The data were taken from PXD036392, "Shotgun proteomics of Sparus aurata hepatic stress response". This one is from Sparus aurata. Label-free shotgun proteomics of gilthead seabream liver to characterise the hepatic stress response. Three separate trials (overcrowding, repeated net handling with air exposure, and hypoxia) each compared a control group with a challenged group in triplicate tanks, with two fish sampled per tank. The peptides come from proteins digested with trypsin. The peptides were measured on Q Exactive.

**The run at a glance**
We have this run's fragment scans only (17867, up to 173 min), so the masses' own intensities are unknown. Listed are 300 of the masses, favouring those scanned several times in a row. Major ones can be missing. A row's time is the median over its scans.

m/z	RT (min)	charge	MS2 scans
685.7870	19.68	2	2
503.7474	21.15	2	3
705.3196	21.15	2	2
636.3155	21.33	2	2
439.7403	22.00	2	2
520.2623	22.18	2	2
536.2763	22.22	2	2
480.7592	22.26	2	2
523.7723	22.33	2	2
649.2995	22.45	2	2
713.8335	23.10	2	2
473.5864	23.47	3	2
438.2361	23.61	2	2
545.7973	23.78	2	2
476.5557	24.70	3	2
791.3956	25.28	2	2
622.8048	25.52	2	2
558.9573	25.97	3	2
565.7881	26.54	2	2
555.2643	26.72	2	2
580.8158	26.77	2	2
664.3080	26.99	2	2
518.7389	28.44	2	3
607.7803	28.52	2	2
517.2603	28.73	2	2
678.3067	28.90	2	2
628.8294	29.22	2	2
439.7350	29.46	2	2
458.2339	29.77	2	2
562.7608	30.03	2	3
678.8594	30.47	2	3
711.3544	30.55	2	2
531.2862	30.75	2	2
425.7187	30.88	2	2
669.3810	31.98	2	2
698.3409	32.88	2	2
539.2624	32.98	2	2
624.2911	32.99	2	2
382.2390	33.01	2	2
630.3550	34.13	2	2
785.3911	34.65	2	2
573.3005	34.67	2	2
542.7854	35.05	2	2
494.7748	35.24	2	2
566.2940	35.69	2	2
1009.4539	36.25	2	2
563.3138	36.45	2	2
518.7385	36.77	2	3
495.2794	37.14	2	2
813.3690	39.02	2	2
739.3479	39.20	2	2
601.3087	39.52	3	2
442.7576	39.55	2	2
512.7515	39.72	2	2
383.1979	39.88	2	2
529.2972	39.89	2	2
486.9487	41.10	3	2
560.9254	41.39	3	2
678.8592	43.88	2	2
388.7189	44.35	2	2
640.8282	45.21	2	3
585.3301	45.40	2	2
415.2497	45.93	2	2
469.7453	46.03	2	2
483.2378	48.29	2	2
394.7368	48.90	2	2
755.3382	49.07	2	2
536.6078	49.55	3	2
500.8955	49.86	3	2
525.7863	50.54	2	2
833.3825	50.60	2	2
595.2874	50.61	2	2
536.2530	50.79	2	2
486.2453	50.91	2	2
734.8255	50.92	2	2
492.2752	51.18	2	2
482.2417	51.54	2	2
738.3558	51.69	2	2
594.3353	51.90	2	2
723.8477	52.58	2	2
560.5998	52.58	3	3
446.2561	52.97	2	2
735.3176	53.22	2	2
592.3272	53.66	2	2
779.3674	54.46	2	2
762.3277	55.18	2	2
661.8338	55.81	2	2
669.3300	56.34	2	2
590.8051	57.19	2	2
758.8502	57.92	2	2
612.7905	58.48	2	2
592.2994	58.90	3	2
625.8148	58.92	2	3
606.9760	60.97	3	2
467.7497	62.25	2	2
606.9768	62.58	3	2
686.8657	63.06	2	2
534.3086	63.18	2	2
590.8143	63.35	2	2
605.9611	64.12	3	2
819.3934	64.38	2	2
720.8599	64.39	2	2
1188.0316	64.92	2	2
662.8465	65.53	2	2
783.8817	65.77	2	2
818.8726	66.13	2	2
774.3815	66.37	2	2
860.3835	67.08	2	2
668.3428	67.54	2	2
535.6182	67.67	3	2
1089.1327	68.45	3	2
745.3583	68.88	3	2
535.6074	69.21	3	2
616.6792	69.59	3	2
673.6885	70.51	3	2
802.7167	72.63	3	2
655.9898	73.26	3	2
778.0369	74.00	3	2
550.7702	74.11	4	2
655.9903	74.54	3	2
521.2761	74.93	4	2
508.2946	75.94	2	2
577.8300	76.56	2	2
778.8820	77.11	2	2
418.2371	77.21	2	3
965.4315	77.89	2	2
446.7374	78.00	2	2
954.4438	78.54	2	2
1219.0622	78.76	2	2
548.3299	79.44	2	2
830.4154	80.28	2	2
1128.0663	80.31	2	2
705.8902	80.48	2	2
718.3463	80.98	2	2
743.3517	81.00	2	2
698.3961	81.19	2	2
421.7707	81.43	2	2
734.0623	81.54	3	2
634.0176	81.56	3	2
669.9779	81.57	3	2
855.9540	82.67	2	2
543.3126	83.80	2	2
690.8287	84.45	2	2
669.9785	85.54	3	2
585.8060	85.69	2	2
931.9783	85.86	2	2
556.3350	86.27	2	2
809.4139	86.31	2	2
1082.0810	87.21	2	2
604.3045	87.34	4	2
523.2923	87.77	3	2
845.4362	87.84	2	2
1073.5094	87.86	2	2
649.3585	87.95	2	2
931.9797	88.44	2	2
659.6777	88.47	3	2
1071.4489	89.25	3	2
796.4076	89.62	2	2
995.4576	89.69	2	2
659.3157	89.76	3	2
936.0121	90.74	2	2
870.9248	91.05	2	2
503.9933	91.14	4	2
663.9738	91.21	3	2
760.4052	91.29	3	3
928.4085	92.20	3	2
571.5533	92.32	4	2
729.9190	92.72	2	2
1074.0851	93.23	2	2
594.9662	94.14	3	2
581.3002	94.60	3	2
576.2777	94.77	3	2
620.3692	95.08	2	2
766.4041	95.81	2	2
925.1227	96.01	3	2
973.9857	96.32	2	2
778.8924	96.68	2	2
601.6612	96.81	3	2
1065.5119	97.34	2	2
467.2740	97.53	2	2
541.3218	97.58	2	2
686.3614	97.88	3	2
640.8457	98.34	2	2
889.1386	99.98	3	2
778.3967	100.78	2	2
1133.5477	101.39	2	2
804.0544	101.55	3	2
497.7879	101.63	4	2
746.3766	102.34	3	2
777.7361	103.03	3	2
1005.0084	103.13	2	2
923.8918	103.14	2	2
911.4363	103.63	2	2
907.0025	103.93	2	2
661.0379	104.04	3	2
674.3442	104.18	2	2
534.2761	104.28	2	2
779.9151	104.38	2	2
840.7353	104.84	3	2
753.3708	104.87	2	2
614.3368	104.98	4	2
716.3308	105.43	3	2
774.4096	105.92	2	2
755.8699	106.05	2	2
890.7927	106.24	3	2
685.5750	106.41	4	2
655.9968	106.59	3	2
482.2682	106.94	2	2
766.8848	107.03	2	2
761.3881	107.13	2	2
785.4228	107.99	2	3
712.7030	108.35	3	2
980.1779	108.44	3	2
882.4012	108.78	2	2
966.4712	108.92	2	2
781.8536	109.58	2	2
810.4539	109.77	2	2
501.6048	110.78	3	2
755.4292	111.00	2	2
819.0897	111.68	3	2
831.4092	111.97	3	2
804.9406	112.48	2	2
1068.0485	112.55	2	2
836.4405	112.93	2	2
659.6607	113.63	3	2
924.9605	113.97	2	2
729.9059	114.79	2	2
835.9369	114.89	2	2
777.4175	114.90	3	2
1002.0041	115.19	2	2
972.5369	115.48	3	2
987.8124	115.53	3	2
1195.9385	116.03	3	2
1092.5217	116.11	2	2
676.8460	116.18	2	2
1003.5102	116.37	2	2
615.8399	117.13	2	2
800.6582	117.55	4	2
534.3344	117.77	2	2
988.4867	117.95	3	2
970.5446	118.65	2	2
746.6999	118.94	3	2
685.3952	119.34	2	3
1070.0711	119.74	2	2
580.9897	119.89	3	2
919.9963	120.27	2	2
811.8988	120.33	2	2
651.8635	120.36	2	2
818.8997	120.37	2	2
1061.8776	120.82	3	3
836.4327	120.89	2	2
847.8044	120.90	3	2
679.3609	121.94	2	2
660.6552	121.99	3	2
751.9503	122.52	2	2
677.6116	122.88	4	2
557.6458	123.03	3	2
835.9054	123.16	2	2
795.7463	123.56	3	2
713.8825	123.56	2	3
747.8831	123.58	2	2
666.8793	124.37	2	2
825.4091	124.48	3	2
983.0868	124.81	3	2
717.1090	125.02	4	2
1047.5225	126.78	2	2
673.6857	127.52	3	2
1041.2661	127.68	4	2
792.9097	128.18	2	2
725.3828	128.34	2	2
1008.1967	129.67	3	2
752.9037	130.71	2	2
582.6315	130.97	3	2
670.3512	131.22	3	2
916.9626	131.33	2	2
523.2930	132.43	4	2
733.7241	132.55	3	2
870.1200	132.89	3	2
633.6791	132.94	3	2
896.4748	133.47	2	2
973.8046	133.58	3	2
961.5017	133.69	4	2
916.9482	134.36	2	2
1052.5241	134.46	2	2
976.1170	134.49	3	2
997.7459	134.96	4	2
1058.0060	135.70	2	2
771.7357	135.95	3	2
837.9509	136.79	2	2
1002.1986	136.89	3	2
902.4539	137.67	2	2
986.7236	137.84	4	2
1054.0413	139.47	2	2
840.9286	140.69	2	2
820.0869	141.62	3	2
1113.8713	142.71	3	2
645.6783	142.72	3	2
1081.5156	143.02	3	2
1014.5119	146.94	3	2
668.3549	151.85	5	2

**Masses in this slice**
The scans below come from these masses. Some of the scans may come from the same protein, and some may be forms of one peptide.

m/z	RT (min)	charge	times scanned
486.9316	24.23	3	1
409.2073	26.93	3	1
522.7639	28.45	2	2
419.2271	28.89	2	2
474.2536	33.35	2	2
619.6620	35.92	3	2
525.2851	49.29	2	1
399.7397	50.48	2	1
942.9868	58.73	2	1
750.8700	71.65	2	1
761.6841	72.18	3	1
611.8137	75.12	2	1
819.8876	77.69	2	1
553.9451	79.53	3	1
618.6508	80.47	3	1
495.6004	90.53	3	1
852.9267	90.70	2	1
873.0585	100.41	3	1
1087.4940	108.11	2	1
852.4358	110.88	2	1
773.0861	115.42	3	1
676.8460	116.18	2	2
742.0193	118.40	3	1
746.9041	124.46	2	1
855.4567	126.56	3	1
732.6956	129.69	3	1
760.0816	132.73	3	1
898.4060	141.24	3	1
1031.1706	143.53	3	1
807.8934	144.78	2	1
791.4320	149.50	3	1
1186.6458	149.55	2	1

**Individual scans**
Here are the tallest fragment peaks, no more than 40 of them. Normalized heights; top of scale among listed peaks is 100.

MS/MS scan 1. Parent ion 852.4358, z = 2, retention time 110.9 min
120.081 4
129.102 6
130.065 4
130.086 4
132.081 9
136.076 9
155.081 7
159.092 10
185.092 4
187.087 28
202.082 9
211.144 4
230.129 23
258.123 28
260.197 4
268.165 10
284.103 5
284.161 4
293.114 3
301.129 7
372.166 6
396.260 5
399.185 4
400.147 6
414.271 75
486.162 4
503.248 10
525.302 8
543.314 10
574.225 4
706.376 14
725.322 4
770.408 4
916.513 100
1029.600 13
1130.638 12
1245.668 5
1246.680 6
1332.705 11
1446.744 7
Annotation:
129.102 → y1-H2O
130.086 → y1-NH3
136.076 → imm Y
155.081 → internal-PG
159.092 → imm W
202.082 → internal-NS
211.144 → internal-LP
230.129 → a2
258.123 → b2
260.197 → y2
268.165 → internal-PGL
293.114 → internal-YE
301.129 → internal-WN
372.166 → b3
396.260 → y4-H2O
414.271 → y4
503.248 → internal-PIYE
525.302 → y5-H2O
543.314 → y5
574.225 → b5
706.376 → y6
916.513 → y8
1029.600 → y9
1130.638 → y10
1245.668 → y11
1246.680 → y11 iso1
1332.705 → y12
1446.744 → y13
First choice: AWNSDTLPIYEPGLK - very high
Source protein: UDP-glucose 6-dehydrogenase (UGDH, A0A671TG73)

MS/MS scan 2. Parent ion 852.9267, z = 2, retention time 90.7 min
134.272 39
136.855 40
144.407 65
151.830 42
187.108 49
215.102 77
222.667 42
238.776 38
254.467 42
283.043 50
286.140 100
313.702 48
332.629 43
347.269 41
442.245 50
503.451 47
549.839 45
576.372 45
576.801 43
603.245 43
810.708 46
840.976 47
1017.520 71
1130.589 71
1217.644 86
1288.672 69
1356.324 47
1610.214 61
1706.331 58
Annotation:
187.108 → a2
215.102 → b2
286.140 → b3
1017.520 → y9
1217.644 → y11
1288.672 → y12
First choice: DVAMASLAQAVEDEKK - high
Source protein: ATP synthase subunit b (ATP5PB, A0A671TKW0)

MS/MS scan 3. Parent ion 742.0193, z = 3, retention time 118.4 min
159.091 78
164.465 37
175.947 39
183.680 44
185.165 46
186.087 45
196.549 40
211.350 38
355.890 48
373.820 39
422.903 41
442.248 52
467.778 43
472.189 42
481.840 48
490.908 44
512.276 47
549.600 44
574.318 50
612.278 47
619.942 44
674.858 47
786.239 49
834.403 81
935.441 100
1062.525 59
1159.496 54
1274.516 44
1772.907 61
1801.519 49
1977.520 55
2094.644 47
Annotation:
159.091 → imm W
574.318 → y5
834.403 → y7
935.441 → y8
1159.496 → b10-NH3
First choice: WNTDNTLTTEITMEDQLAK - low
Source protein: Non-selective voltage-gated ion channel VDAC3 (vdac3, A0A671YLW9), if the peptide is right

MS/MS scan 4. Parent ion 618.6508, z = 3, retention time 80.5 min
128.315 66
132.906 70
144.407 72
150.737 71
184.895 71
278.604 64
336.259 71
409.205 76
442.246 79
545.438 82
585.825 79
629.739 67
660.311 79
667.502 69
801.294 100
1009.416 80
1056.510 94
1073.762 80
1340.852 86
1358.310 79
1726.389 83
Annotation:
409.205 → y3
660.311 → y5
1056.510 → y9
First choice: IQLENVTPGLEHNFDK - low
Source protein: Metalloendopeptidase (LOC115586111, A0A671X9Q6), if the peptide is right

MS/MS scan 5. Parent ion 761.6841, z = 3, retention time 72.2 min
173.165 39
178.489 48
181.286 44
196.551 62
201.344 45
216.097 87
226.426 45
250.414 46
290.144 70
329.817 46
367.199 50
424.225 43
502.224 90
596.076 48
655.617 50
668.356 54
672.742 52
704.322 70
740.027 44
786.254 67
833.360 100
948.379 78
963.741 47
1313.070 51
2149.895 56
Annotation:
216.097 → b2
290.144 → y2
502.224 → y4
704.322 → y6
833.360 → y7
948.379 → y8
First choice: NTEISSKLGEEFDETTPDDR - high
Source protein: Cellular retinoic acid-binding protein 1 (FABP7, A0A671TSV1)

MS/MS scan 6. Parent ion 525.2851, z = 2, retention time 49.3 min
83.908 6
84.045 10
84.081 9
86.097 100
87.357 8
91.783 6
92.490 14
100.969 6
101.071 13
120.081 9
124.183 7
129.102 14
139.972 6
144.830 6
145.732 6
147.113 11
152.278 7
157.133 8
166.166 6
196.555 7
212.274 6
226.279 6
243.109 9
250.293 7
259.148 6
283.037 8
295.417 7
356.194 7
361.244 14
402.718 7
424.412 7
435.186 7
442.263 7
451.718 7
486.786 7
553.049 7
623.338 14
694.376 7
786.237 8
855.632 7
Annotation:
84.045 → imm Q-NH3
84.081 → imm K-NH3
86.097 → imm L/I
101.071 → imm Q
120.081 → imm F
129.102 → y1-H2O
147.113 → y1
243.109 → internal-NQ
356.194 → b3
361.244 → y3
402.718 → y7-H2O 2+
435.186 → internal-AFDT
623.338 → y5
694.376 → y6
First choice: INQAFDTLK - very high
Source protein: Alcohol dehydrogenase 5-like (LOC115569221, A0A671YHK2)

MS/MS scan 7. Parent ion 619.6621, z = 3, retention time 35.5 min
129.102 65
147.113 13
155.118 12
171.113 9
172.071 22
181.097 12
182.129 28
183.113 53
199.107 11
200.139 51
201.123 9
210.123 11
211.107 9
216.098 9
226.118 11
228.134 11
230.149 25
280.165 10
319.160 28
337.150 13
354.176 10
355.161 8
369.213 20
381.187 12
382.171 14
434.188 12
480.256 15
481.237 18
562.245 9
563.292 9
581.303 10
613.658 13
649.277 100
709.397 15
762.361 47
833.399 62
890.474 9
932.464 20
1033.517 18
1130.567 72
Annotation:
129.102 → y1-H2O
147.113 → y1
171.113 → internal-VA
172.071 → internal-GN
181.097 → internal-PT-H2O
183.113 → internal-VT-H2O
199.107 → internal-PT
200.139 → a2
201.123 → internal-VT
210.123 → b2-H2O
211.107 → b2-NH3
216.098 → internal-SQ
228.134 → b2
230.149 → internal-TK
319.160 → y3
369.213 → internal-PTVA
381.187 → b4-H2O
382.171 → b4-NH3
434.188 → y4
480.256 → b5-H2O
481.237 → b5-NH3
562.245 → y5
581.303 → b6-H2O
613.658 → precursor-H2O 3+
649.277 → y6
709.397 → b7-H2O
762.361 → y7
833.399 → y8
932.464 → y9
1033.517 → y10
1130.567 → y11
First choice: QVGNVTKPTVAISQDGDK - very high
Source protein: Cellular retinoic acid-binding protein 1 (FABP7, A0A671TSV1)

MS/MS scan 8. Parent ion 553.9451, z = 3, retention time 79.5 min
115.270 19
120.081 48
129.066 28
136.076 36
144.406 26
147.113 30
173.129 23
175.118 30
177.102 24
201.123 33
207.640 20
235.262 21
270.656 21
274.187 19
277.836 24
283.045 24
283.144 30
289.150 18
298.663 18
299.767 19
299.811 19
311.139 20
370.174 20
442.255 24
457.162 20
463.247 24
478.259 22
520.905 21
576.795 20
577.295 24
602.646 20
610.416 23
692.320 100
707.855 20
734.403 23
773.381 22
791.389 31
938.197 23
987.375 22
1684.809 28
Annotation:
120.081 → imm F
136.076 → imm Y
147.113 → y1
173.129 → a2
201.123 → b2
289.150 → y6 2+
463.247 → y5
577.295 → y6
692.320 → y7
773.381 → y8-H2O
791.389 → y8
First choice: VTFYGSTLVDNSSAAK - high
Source protein: Aldehyde dehydrogenase 1 family member L1 (ALDH1L1, A0A671UEE5)

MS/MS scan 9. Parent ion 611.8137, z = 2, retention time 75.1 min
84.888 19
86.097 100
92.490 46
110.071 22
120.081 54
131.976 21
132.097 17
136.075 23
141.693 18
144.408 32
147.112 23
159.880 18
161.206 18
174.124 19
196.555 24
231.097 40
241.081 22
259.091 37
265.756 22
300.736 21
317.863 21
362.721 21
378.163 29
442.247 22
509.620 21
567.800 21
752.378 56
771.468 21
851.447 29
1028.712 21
Annotation:
86.097 → imm L/I
136.075 → imm Y
147.112 → y1
231.097 → a2
241.081 → b2-H2O
259.091 → b2
752.378 → y6
851.447 → y7
First choice: EELVVDYVEK - high
Source protein: Aldehyde dehydrogenase 1 family member L1 (ALDH1L1, A0A671UEE5)

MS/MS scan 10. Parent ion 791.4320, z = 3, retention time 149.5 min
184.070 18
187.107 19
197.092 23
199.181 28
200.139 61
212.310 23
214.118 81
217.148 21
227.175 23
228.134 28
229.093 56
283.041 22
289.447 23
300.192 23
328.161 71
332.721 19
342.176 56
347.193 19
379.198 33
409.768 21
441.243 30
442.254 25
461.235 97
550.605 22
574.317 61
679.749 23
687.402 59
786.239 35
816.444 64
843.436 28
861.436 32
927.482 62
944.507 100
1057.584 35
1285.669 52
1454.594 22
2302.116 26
Annotation:
187.107 → internal-SV
197.092 → b2-NH3
199.181 → internal-LI-CO
200.139 → internal-NI-CO
214.118 → b2
227.175 → internal-LI
228.134 → internal-NI
229.093 → internal-NN
300.192 → internal-SVL
328.161 → b3
342.176 → internal-NNI
347.193 → y3
441.243 → b4
461.235 → y4
574.317 → y5
687.402 → y6
816.444 → y7
843.436 → b8-H2O
861.436 → b8
927.482 → y8-NH3
944.507 → y8
1057.584 → y9
1285.669 → y11
First choice: VNNIAYSVLINNLQELLNAEK - very high
Source protein: Carboxypeptidase A4 (CPA2, A0A671TW43)

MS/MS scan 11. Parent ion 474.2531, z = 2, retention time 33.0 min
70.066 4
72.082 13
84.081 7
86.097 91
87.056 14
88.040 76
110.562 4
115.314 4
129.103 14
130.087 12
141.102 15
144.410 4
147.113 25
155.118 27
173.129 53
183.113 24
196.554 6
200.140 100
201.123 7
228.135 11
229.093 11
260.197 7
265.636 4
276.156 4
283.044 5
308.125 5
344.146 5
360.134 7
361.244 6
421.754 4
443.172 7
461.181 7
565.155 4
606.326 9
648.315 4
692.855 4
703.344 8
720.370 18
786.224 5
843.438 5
Annotation:
84.081 → imm K-NH3
86.097 → imm L/I
87.056 → a1
129.103 → y1-H2O
130.087 → y1-NH3
147.113 → y1
200.140 → a2
228.135 → b2
229.093 → internal-NN
260.197 → y2
360.134 → internal-NNM
361.244 → y3
461.181 → internal-NNMT
606.326 → y5
703.344 → y6-NH3
720.370 → y6
First choice: NINNMTIK - very high
Source protein: Aldehyde dehydrogenase 1 family member L1 (ALDH1L1, A0A671UEE5)

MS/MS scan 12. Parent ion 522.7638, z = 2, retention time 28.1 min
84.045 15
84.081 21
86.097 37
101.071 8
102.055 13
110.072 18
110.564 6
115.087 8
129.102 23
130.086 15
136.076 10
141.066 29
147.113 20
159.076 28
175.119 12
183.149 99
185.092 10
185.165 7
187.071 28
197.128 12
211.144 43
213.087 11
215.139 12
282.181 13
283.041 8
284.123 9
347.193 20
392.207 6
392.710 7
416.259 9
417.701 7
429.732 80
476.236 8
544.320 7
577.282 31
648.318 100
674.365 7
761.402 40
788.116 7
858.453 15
Annotation:
84.045 → imm E-H2O
84.081 → imm K-NH3
86.097 → imm L/I
102.055 → imm E
129.102 → y1-H2O
130.086 → y1-NH3
147.113 → y1
159.076 → a2
183.149 → internal-PL-CO
185.092 → internal-DP-CO
187.071 → b2
211.144 → internal-PL
213.087 → internal-DP
282.181 → internal-PLA
284.123 → b3
347.193 → y3
429.732 → y8 2+
476.236 → y4
577.282 → y5
648.318 → y6
761.402 → y7
858.453 → y8
First choice: ADPLATEAEK - very high
Source protein: Aldehyde dehydrogenase 1 family member L1 (ALDH1L1, A0A671UEE5)

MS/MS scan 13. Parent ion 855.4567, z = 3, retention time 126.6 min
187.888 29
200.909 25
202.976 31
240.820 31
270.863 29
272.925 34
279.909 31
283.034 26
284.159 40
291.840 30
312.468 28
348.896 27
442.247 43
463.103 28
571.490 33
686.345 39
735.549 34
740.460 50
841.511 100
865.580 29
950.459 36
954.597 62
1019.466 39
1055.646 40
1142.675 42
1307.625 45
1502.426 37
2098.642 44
Annotation:
686.345 → b6
740.460 → y6
841.511 → y7
950.459 → b8
954.597 → y8
1019.466 → b9-H2O
1055.646 → y9
1142.675 → y10
First choice: RSAEELYTSLGNTSTITPLLLER - high
Source protein: Perilipin (plin3, A0A671XBN6)

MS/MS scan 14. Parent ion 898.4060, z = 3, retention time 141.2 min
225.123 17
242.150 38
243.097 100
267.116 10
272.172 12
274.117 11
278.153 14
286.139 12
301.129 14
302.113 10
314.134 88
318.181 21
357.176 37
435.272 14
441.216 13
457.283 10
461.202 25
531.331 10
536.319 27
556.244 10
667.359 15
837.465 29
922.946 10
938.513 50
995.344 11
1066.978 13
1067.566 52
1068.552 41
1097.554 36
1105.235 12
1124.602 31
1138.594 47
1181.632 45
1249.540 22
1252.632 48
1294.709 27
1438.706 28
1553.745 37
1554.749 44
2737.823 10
Annotation: none made
First choice: no peptide assigned

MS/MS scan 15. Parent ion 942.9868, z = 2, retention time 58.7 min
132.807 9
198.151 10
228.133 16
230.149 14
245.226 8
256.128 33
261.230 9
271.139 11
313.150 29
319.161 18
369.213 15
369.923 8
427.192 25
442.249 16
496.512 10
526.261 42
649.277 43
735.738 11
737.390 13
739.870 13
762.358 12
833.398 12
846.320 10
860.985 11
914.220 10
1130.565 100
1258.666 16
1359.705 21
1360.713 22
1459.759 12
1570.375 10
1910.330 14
Compared with scan 7, this peptide measures about 27.99 Da heavier. Recurring here: that scan's y3, y6, y7, y8 and y11. Moved by the same mass: that scan's b2 to 256.128.
Annotation:
228.133 → a2
230.149 → internal-TK
256.128 → b2
271.139 → internal-VGN
313.150 → b3
319.161 → y3
369.213 → internal-PTVA
427.192 → b4
526.261 → b5
649.277 → y6
737.390 → b7-H2O
762.358 → y7
833.398 → y8
1130.565 → y11
1258.666 → y12
1359.705 → y13
1360.713 → y13 iso1
First choice: [+27.9949]-QVGNVTKPTVAISQDGDK - high
Source protein: Cellular retinoic acid-binding protein 1 (FABP7, A0A671TSV1)

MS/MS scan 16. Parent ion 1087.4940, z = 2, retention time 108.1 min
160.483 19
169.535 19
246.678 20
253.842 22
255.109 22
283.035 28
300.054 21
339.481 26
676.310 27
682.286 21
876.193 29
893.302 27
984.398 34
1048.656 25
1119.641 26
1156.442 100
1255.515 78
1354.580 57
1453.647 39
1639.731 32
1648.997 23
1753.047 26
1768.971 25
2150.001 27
Annotation:
255.109 → b3-H2O
984.398 → y9
1156.442 → y11
1255.515 → y12
1354.580 → y13
1453.647 → y14
1639.731 → b15
First choice: ANSVYWVVVGDDNYGEGSSR - high
Source protein: Aconitate hydratase, mitochondrial (ACO2, A0A671U1I2)

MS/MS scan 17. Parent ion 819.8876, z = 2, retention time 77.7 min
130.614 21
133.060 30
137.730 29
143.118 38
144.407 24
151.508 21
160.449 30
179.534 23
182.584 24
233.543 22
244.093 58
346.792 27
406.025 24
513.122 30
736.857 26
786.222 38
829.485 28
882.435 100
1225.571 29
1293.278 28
Annotation: none made
First choice: unidentified

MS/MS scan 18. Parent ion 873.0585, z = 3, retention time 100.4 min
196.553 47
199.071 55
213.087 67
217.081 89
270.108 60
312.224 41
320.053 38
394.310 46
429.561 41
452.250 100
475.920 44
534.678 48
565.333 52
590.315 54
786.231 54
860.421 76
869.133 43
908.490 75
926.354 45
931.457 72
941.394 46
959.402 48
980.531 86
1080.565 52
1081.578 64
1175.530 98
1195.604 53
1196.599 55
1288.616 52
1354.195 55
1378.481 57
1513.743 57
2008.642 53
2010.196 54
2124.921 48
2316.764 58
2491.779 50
Annotation:
860.421 → y6
931.457 → y7
941.394 → b10-H2O
959.402 → b10
1175.530 → y9
1288.616 → y10
First choice: QAGAGQTESEPDGTIDEAEQLEWR - low
Source protein: Perilipin (plin3, A0A671XBN6), if the peptide is right

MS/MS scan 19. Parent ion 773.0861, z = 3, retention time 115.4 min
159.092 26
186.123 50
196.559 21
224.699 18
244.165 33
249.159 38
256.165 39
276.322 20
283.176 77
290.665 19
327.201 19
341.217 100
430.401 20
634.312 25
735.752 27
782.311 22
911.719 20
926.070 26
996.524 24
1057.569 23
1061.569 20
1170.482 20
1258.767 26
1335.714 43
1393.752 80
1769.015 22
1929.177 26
Annotation:
159.092 → imm W
244.165 → y2
256.165 → b3
283.176 → internal-PGK
327.201 → b4
341.217 → y3
1393.752 → y13
First choice: AAIAWEPGKPLSIEDVEVAPPK - low
Source protein: Alcohol dehydrogenase 5-like (LOC115569221, A0A671YHK2), if the peptide is right

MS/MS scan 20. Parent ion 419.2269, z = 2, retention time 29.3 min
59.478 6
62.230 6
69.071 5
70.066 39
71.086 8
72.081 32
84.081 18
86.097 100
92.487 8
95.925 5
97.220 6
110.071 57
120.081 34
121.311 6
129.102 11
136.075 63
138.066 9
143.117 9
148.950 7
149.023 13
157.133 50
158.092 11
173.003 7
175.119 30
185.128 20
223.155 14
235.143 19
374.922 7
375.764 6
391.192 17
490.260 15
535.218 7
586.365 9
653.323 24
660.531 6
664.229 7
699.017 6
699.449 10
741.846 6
Annotation:
72.081 → imm V
86.097 → imm L/I
136.075 → imm Y
157.133 → a2
158.092 → y1-NH3
175.119 → y1
185.128 → b2
391.192 → y3
490.260 → y4
653.323 → y5
First choice: ALYVSER - high; AIYVSER - very low
Leucine and isoleucine cannot be told apart here.
Source protein: Aldehyde dehydrogenase 1 family member L1 (ALDH1L1, A0A671UEE5)

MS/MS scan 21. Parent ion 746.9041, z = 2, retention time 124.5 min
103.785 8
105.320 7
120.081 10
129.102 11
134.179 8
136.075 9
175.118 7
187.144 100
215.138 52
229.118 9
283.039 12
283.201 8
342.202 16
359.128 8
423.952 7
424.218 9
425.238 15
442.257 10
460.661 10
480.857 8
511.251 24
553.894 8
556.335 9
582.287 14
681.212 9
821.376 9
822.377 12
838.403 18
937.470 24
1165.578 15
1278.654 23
Annotation:
129.102 → y1-H2O
136.075 → imm Y
187.144 → a2
215.138 → b2
229.118 → internal-LD
342.202 → internal-ILD
424.218 → y3
425.238 → b4-H2O
511.251 → y4
556.335 → b5
582.287 → y5
821.376 → y7-NH3
838.403 → y7
937.470 → y8
1165.578 → y10
1278.654 → y11
First choice: TILDLVQQASNYK - very high
Source protein: NHP2-like protein 1 (SNU13, A0A671TVU0)

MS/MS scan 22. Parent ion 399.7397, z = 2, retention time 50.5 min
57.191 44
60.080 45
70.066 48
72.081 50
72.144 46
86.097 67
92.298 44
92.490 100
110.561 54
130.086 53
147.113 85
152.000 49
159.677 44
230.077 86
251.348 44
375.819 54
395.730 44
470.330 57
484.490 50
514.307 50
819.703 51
Annotation:
70.066 → imm P
72.081 → imm V
86.097 → imm L/I
130.086 → y1-NH3
147.113 → y1
230.077 → b2
470.330 → y4
First choice: DNVPLLK - high
Source protein: Perilipin (plin3, A0A671XBN6)

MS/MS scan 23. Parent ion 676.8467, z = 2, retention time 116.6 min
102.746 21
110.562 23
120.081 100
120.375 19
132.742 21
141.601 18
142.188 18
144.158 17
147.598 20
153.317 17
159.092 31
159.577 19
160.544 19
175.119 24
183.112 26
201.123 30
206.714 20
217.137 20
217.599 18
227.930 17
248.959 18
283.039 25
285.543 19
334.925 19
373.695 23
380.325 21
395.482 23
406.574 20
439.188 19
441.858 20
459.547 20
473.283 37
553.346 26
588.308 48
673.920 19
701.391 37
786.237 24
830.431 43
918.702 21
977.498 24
Annotation: none made
First choice: none found

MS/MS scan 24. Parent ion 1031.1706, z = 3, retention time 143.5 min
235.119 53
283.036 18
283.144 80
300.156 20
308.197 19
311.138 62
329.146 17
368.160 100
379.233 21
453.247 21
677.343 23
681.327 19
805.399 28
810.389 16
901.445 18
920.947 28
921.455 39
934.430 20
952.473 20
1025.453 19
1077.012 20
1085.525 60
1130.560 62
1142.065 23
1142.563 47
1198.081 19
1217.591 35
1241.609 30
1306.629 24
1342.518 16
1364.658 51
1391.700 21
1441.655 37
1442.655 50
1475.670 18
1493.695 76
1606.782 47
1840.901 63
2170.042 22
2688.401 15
Annotation:
235.119 → internal-PH
283.144 → a2
300.156 → internal-GLE
311.138 → b2
329.146 → internal-EAQ
368.160 → b3
677.343 → internal-PTMPHI
681.327 → b6
805.399 → y7
920.947 → y16 2+
921.455 → y16 2+ iso1
934.430 → y8
1077.012 → y19-NH3 2+
1085.525 → y19 2+
1130.560 → y10
1142.065 → y20 2+
1142.563 → y20 2+ iso1
1217.591 → y11
1241.609 → y22 2+
1364.658 → y12
1475.670 → y13-H2O
1493.695 → y13
1606.782 → y14
1840.901 → y16
2170.042 → y19
First choice: YFGLEAQLPTMPHIEFSPVESWNSGVR - very high
Source protein: MICOS complex subunit MIC13 (MICOS13, A0A671UK16)

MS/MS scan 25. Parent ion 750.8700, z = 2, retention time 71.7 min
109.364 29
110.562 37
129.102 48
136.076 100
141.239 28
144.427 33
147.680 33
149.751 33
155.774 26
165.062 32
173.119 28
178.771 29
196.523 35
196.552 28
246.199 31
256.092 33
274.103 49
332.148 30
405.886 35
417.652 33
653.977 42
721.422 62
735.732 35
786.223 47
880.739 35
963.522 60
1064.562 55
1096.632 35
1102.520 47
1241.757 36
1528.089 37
Annotation:
129.102 → y1-H2O
136.076 → imm Y
256.092 → b3-H2O
274.103 → b3
721.422 → y6
963.522 → y8
1064.562 → y9
First choice: ASDYTNQGLQYLK - high
Source protein: MICOS complex subunit MIC13 (MICOS13, A0A671UK16)

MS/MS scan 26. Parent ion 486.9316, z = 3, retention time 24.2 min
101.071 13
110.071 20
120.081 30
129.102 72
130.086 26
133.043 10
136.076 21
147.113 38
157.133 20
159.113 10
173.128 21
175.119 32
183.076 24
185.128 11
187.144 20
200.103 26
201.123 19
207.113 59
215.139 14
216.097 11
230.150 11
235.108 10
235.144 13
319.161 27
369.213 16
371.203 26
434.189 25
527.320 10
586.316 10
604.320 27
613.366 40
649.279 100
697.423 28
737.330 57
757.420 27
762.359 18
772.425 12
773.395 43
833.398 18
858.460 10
Against scan 7, this peptide measures about 398.19 Da lighter. Recurring here: scan 7's y1, y3, y4, y6, y7 and y8.
Annotation:
101.071 → imm Q
129.102 → y1-H2O
130.086 → y1-NH3
147.113 → y1
173.128 → a2
201.123 → b2
319.161 → y3
369.213 → internal-PTVA
434.189 → y4
527.320 → b5
649.279 → y6
697.423 → b7
762.359 → y7
833.398 → y8
First choice: VTKPTVAISQDGDK - very high
Source protein: Cellular retinoic acid-binding protein 1 (FABP7, A0A671TSV1)

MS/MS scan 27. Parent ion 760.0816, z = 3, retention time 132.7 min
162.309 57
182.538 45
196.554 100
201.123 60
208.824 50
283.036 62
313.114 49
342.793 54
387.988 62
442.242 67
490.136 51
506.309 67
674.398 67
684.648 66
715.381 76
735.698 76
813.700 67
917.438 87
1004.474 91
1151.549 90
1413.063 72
Annotation:
506.309 → b5
674.398 → b7
715.381 → y6
917.438 → y8
1004.474 → y9
1151.549 → y10
First choice: VLHGVPALVQLFSSDNQAVQR - high
Source protein: Plakophilin 3b (LOC115579851, A0A671UC39)

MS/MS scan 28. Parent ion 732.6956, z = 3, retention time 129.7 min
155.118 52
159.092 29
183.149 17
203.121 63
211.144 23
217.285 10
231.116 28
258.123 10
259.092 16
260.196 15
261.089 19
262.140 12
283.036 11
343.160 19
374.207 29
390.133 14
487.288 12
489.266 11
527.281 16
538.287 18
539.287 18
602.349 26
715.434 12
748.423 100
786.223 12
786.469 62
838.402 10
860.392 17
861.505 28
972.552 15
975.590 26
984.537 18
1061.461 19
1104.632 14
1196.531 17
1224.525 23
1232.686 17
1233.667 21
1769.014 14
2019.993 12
Annotation:
159.092 → imm W
260.196 → y2
343.160 → internal-IND
489.266 → y4
602.349 → y5
715.434 → y6
786.469 → y7
860.392 → b8
972.552 → y8
1061.461 → b10
1196.531 → a11
1224.525 → b11
First choice: GPAAERDYSNYWAIINDLK - high
Source protein: Keratin 15 (krt94, A0A671TYG4) (or a close relative)

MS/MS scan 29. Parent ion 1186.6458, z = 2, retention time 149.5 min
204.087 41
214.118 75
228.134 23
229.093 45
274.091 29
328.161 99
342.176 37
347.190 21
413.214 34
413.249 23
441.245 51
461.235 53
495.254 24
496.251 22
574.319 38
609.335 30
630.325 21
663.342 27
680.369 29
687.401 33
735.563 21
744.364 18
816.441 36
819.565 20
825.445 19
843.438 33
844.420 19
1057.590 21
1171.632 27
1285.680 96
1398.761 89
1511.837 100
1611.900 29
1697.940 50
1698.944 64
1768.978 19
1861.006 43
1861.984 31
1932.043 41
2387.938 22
Same neutral mass as scan 10, at another charge and at about the same time. Shared peaks include scan 10's b4, y3, y4, y5, y6, y7, y9 and y11.
Annotation:
214.118 → b2
228.134 → internal-NI
229.093 → internal-NN
328.161 → b3
342.176 → internal-NNI
347.190 → y3
413.214 → internal-NNIA
413.249 → a4
441.245 → b4
461.235 → y4
495.254 → b5-NH3
574.319 → y5
687.401 → y6
744.364 → b7-H2O
816.441 → y7
843.438 → b8-H2O
844.420 → b8-NH3
1057.590 → y9
1171.632 → y10
1285.680 → y11
1398.761 → y12
1511.837 → y13
1697.940 → y15
1698.944 → y15 iso1
1861.006 → y16
1932.043 → y17
First choice: VNNIAYSVLINNLQELLNAEK - very high
Source protein: Carboxypeptidase A4 (CPA2, A0A671TW43)

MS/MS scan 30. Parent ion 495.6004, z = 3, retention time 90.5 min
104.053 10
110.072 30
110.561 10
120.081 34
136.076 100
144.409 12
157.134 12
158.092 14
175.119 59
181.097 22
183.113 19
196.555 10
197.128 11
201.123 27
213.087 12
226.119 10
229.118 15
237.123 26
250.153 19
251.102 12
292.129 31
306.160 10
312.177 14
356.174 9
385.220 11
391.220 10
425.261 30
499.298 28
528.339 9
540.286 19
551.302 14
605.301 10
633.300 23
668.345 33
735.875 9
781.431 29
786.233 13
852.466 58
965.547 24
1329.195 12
Annotation:
110.072 → imm H
136.076 → imm Y
158.092 → y1-NH3
175.119 → y1
201.123 → a2
229.118 → b2
292.129 → internal-YQ
312.177 → y2
391.220 → y6 2+
425.261 → y3
540.286 → y4
668.345 → y5
781.431 → y6
852.466 → y7
965.547 → y8
First choice: LDYQIALQDLHR - very high
Source protein: ATP synthase subunit b (ATP5PB, A0A671TKW0)

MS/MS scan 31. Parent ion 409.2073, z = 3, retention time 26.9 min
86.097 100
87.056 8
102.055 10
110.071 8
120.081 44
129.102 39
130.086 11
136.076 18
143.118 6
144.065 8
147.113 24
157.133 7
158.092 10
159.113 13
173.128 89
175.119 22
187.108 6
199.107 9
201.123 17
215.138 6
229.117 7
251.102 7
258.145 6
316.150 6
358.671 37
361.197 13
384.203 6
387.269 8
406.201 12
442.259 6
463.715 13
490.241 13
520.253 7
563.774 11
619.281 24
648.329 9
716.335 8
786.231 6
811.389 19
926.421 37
Annotation:
86.097 → imm L/I
102.055 → imm E
129.102 → y1-H2O
130.086 → y1-NH3
136.076 → imm Y
147.113 → y1
159.113 → a2
173.128 → internal-SL-CO
187.108 → b2
201.123 → internal-SL
229.117 → internal-LD
251.102 → internal-YS
258.145 → y2-H2O
316.150 → internal-SLD
406.201 → y6 2+
463.715 → y7 2+
520.253 → y8 2+
563.774 → y9 2+
648.329 → y5
811.389 → y6
926.421 → y7
First choice: VSLDYSREEK - very high
Source protein: Purine nucleoside phosphorylase (pnp4b, A0A671UJG9)

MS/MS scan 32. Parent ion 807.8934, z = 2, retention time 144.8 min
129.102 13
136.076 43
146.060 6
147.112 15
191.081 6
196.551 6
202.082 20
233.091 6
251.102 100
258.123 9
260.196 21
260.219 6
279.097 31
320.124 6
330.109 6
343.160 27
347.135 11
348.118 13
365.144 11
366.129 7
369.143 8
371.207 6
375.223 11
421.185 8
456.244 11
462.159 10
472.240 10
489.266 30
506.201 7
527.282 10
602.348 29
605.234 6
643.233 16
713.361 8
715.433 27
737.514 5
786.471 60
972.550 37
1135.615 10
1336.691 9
Compared with scan 28, the neutral mass is about 581.29 Da lighter. Recurring here: that scan's y2, y4, y5, y6, y7 and y8. Shifted by that mass: that scan's b8 to 279.097 (b2 here), b11 to 643.233 (b5 here).
Annotation:
129.102 → y1-H2O
136.076 → imm Y
147.112 → y1
202.082 → internal-SN
251.102 → a2
258.123 → internal-WA
260.196 → y2
279.097 → b2
343.160 → internal-IND
347.135 → internal-YSN-H2O
348.118 → b3-H2O
365.144 → internal-YSN
366.129 → b3
371.207 → internal-WAI
375.223 → y3
421.185 → internal-YWA
456.244 → internal-IIND
462.159 → b4-H2O
472.240 → y4-NH3
489.266 → y4
602.348 → y5
643.233 → b5
715.433 → y6
786.471 → y7
972.550 → y8
1135.615 → y9
1336.691 → y11
First choice: DYSNYWAIINDLK - very high
Source protein: Keratin 15 (krt94, A0A671TYG4) (or a close relative)

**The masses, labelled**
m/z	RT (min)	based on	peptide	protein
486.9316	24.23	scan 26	VTKPTVAISQDGDK	FABP7
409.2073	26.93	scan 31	VSLDYSREEK	pnp4b
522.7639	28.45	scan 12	ADPLATEAEK	ALDH1L1
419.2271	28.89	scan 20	ALYVSER	ALDH1L1
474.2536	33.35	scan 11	NINNMTIK	ALDH1L1
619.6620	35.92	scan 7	QVGNVTKPTVAISQDGDK	FABP7
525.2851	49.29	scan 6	INQAFDTLK	Alcohol dehydrogenase 5-like (A0A671YHK2)
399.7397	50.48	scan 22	DNVPLLK	plin3
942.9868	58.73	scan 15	[+27.9949]-QVGNVTKPTVAISQDGDK	FABP7
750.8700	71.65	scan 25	ASDYTNQGLQYLK	MICOS13
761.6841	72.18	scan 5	NTEISSKLGEEFDETTPDDR	FABP7
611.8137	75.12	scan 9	EELVVDYVEK	ALDH1L1
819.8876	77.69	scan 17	unknown	-
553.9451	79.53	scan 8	VTFYGSTLVDNSSAAK	ALDH1L1
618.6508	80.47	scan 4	IQLENVTPGLEHNFDK (uncertain)	Metalloendopeptidase (A0A671X9Q6), if the peptide is right
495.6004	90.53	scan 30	LDYQIALQDLHR	ATP5PB
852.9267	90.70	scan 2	DVAMASLAQAVEDEKK	ATP5PB
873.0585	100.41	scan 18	QAGAGQTESEPDGTIDEAEQLEWR (uncertain)	plin3, if the peptide is right
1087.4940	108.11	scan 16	ANSVYWVVVGDDNYGEGSSR	ACO2
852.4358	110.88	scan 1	AWNSDTLPIYEPGLK	UGDH
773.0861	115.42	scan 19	AAIAWEPGKPLSIEDVEVAPPK (uncertain)	Alcohol dehydrogenase 5-like (A0A671YHK2), if the peptide is right
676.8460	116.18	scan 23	unknown	-
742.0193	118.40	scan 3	WNTDNTLTTEITMEDQLAK (uncertain)	vdac3, if the peptide is right
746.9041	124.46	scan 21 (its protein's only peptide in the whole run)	TILDLVQQASNYK	SNU13 (rests on one peptide)
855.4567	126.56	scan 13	RSAEELYTSLGNTSTITPLLLER	plin3
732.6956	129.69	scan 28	GPAAERDYSNYWAIINDLK	krt94 (or a close relative)
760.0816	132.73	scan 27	VLHGVPALVQLFSSDNQAVQR	Plakophilin 3b (A0A671UC39)
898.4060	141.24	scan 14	unknown	-
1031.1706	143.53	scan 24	YFGLEAQLPTMPHIEFSPVESWNSGVR	MICOS13
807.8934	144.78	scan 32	DYSNYWAIINDLK	krt94 (or a close relative)
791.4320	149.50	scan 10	VNNIAYSVLINNLQELLNAEK	CPA2
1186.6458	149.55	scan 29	VNNIAYSVLINNLQELLNAEK	CPA2

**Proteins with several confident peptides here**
- Scans 2 and 30: 2 peptides of ATP synthase subunit b (ATP5PB, A0A671TKW0). These scans cover residues 186-201 and 243-254 of its 300 residues.
- Scans 5, 7, 15 and 26: 3 peptides of Cellular retinoic acid-binding protein 1 (FABP7, A0A671TSV1). These scans cover residues 32-49 and 60-79 of its 132 residues.
- Scans 8, 9, 11, 12 and 20: 5 peptides of Aldehyde dehydrogenase 1 family member L1 (ALDH1L1, A0A671UEE5). These scans cover residues 59-68, 262-277, 450-467 and 894-900 of its 950 residues.
- Scans 13 and 22: 2 peptides of Perilipin (plin3, A0A671XBN6). These scans cover residues 51-57 and 351-373 of its 426 residues. Scan 18 may belong here too.
- Scans 24 and 25: 2 peptides of MICOS complex subunit MIC13 (MICOS13, A0A671UK16). These scans cover residues 58-84 and 97-109 of its 113 residues.
- Scans 28 and 32: 2 peptides of Keratin 15 (krt94, A0A671TYG4). These scans cover residues 126-144 of its 416 residues.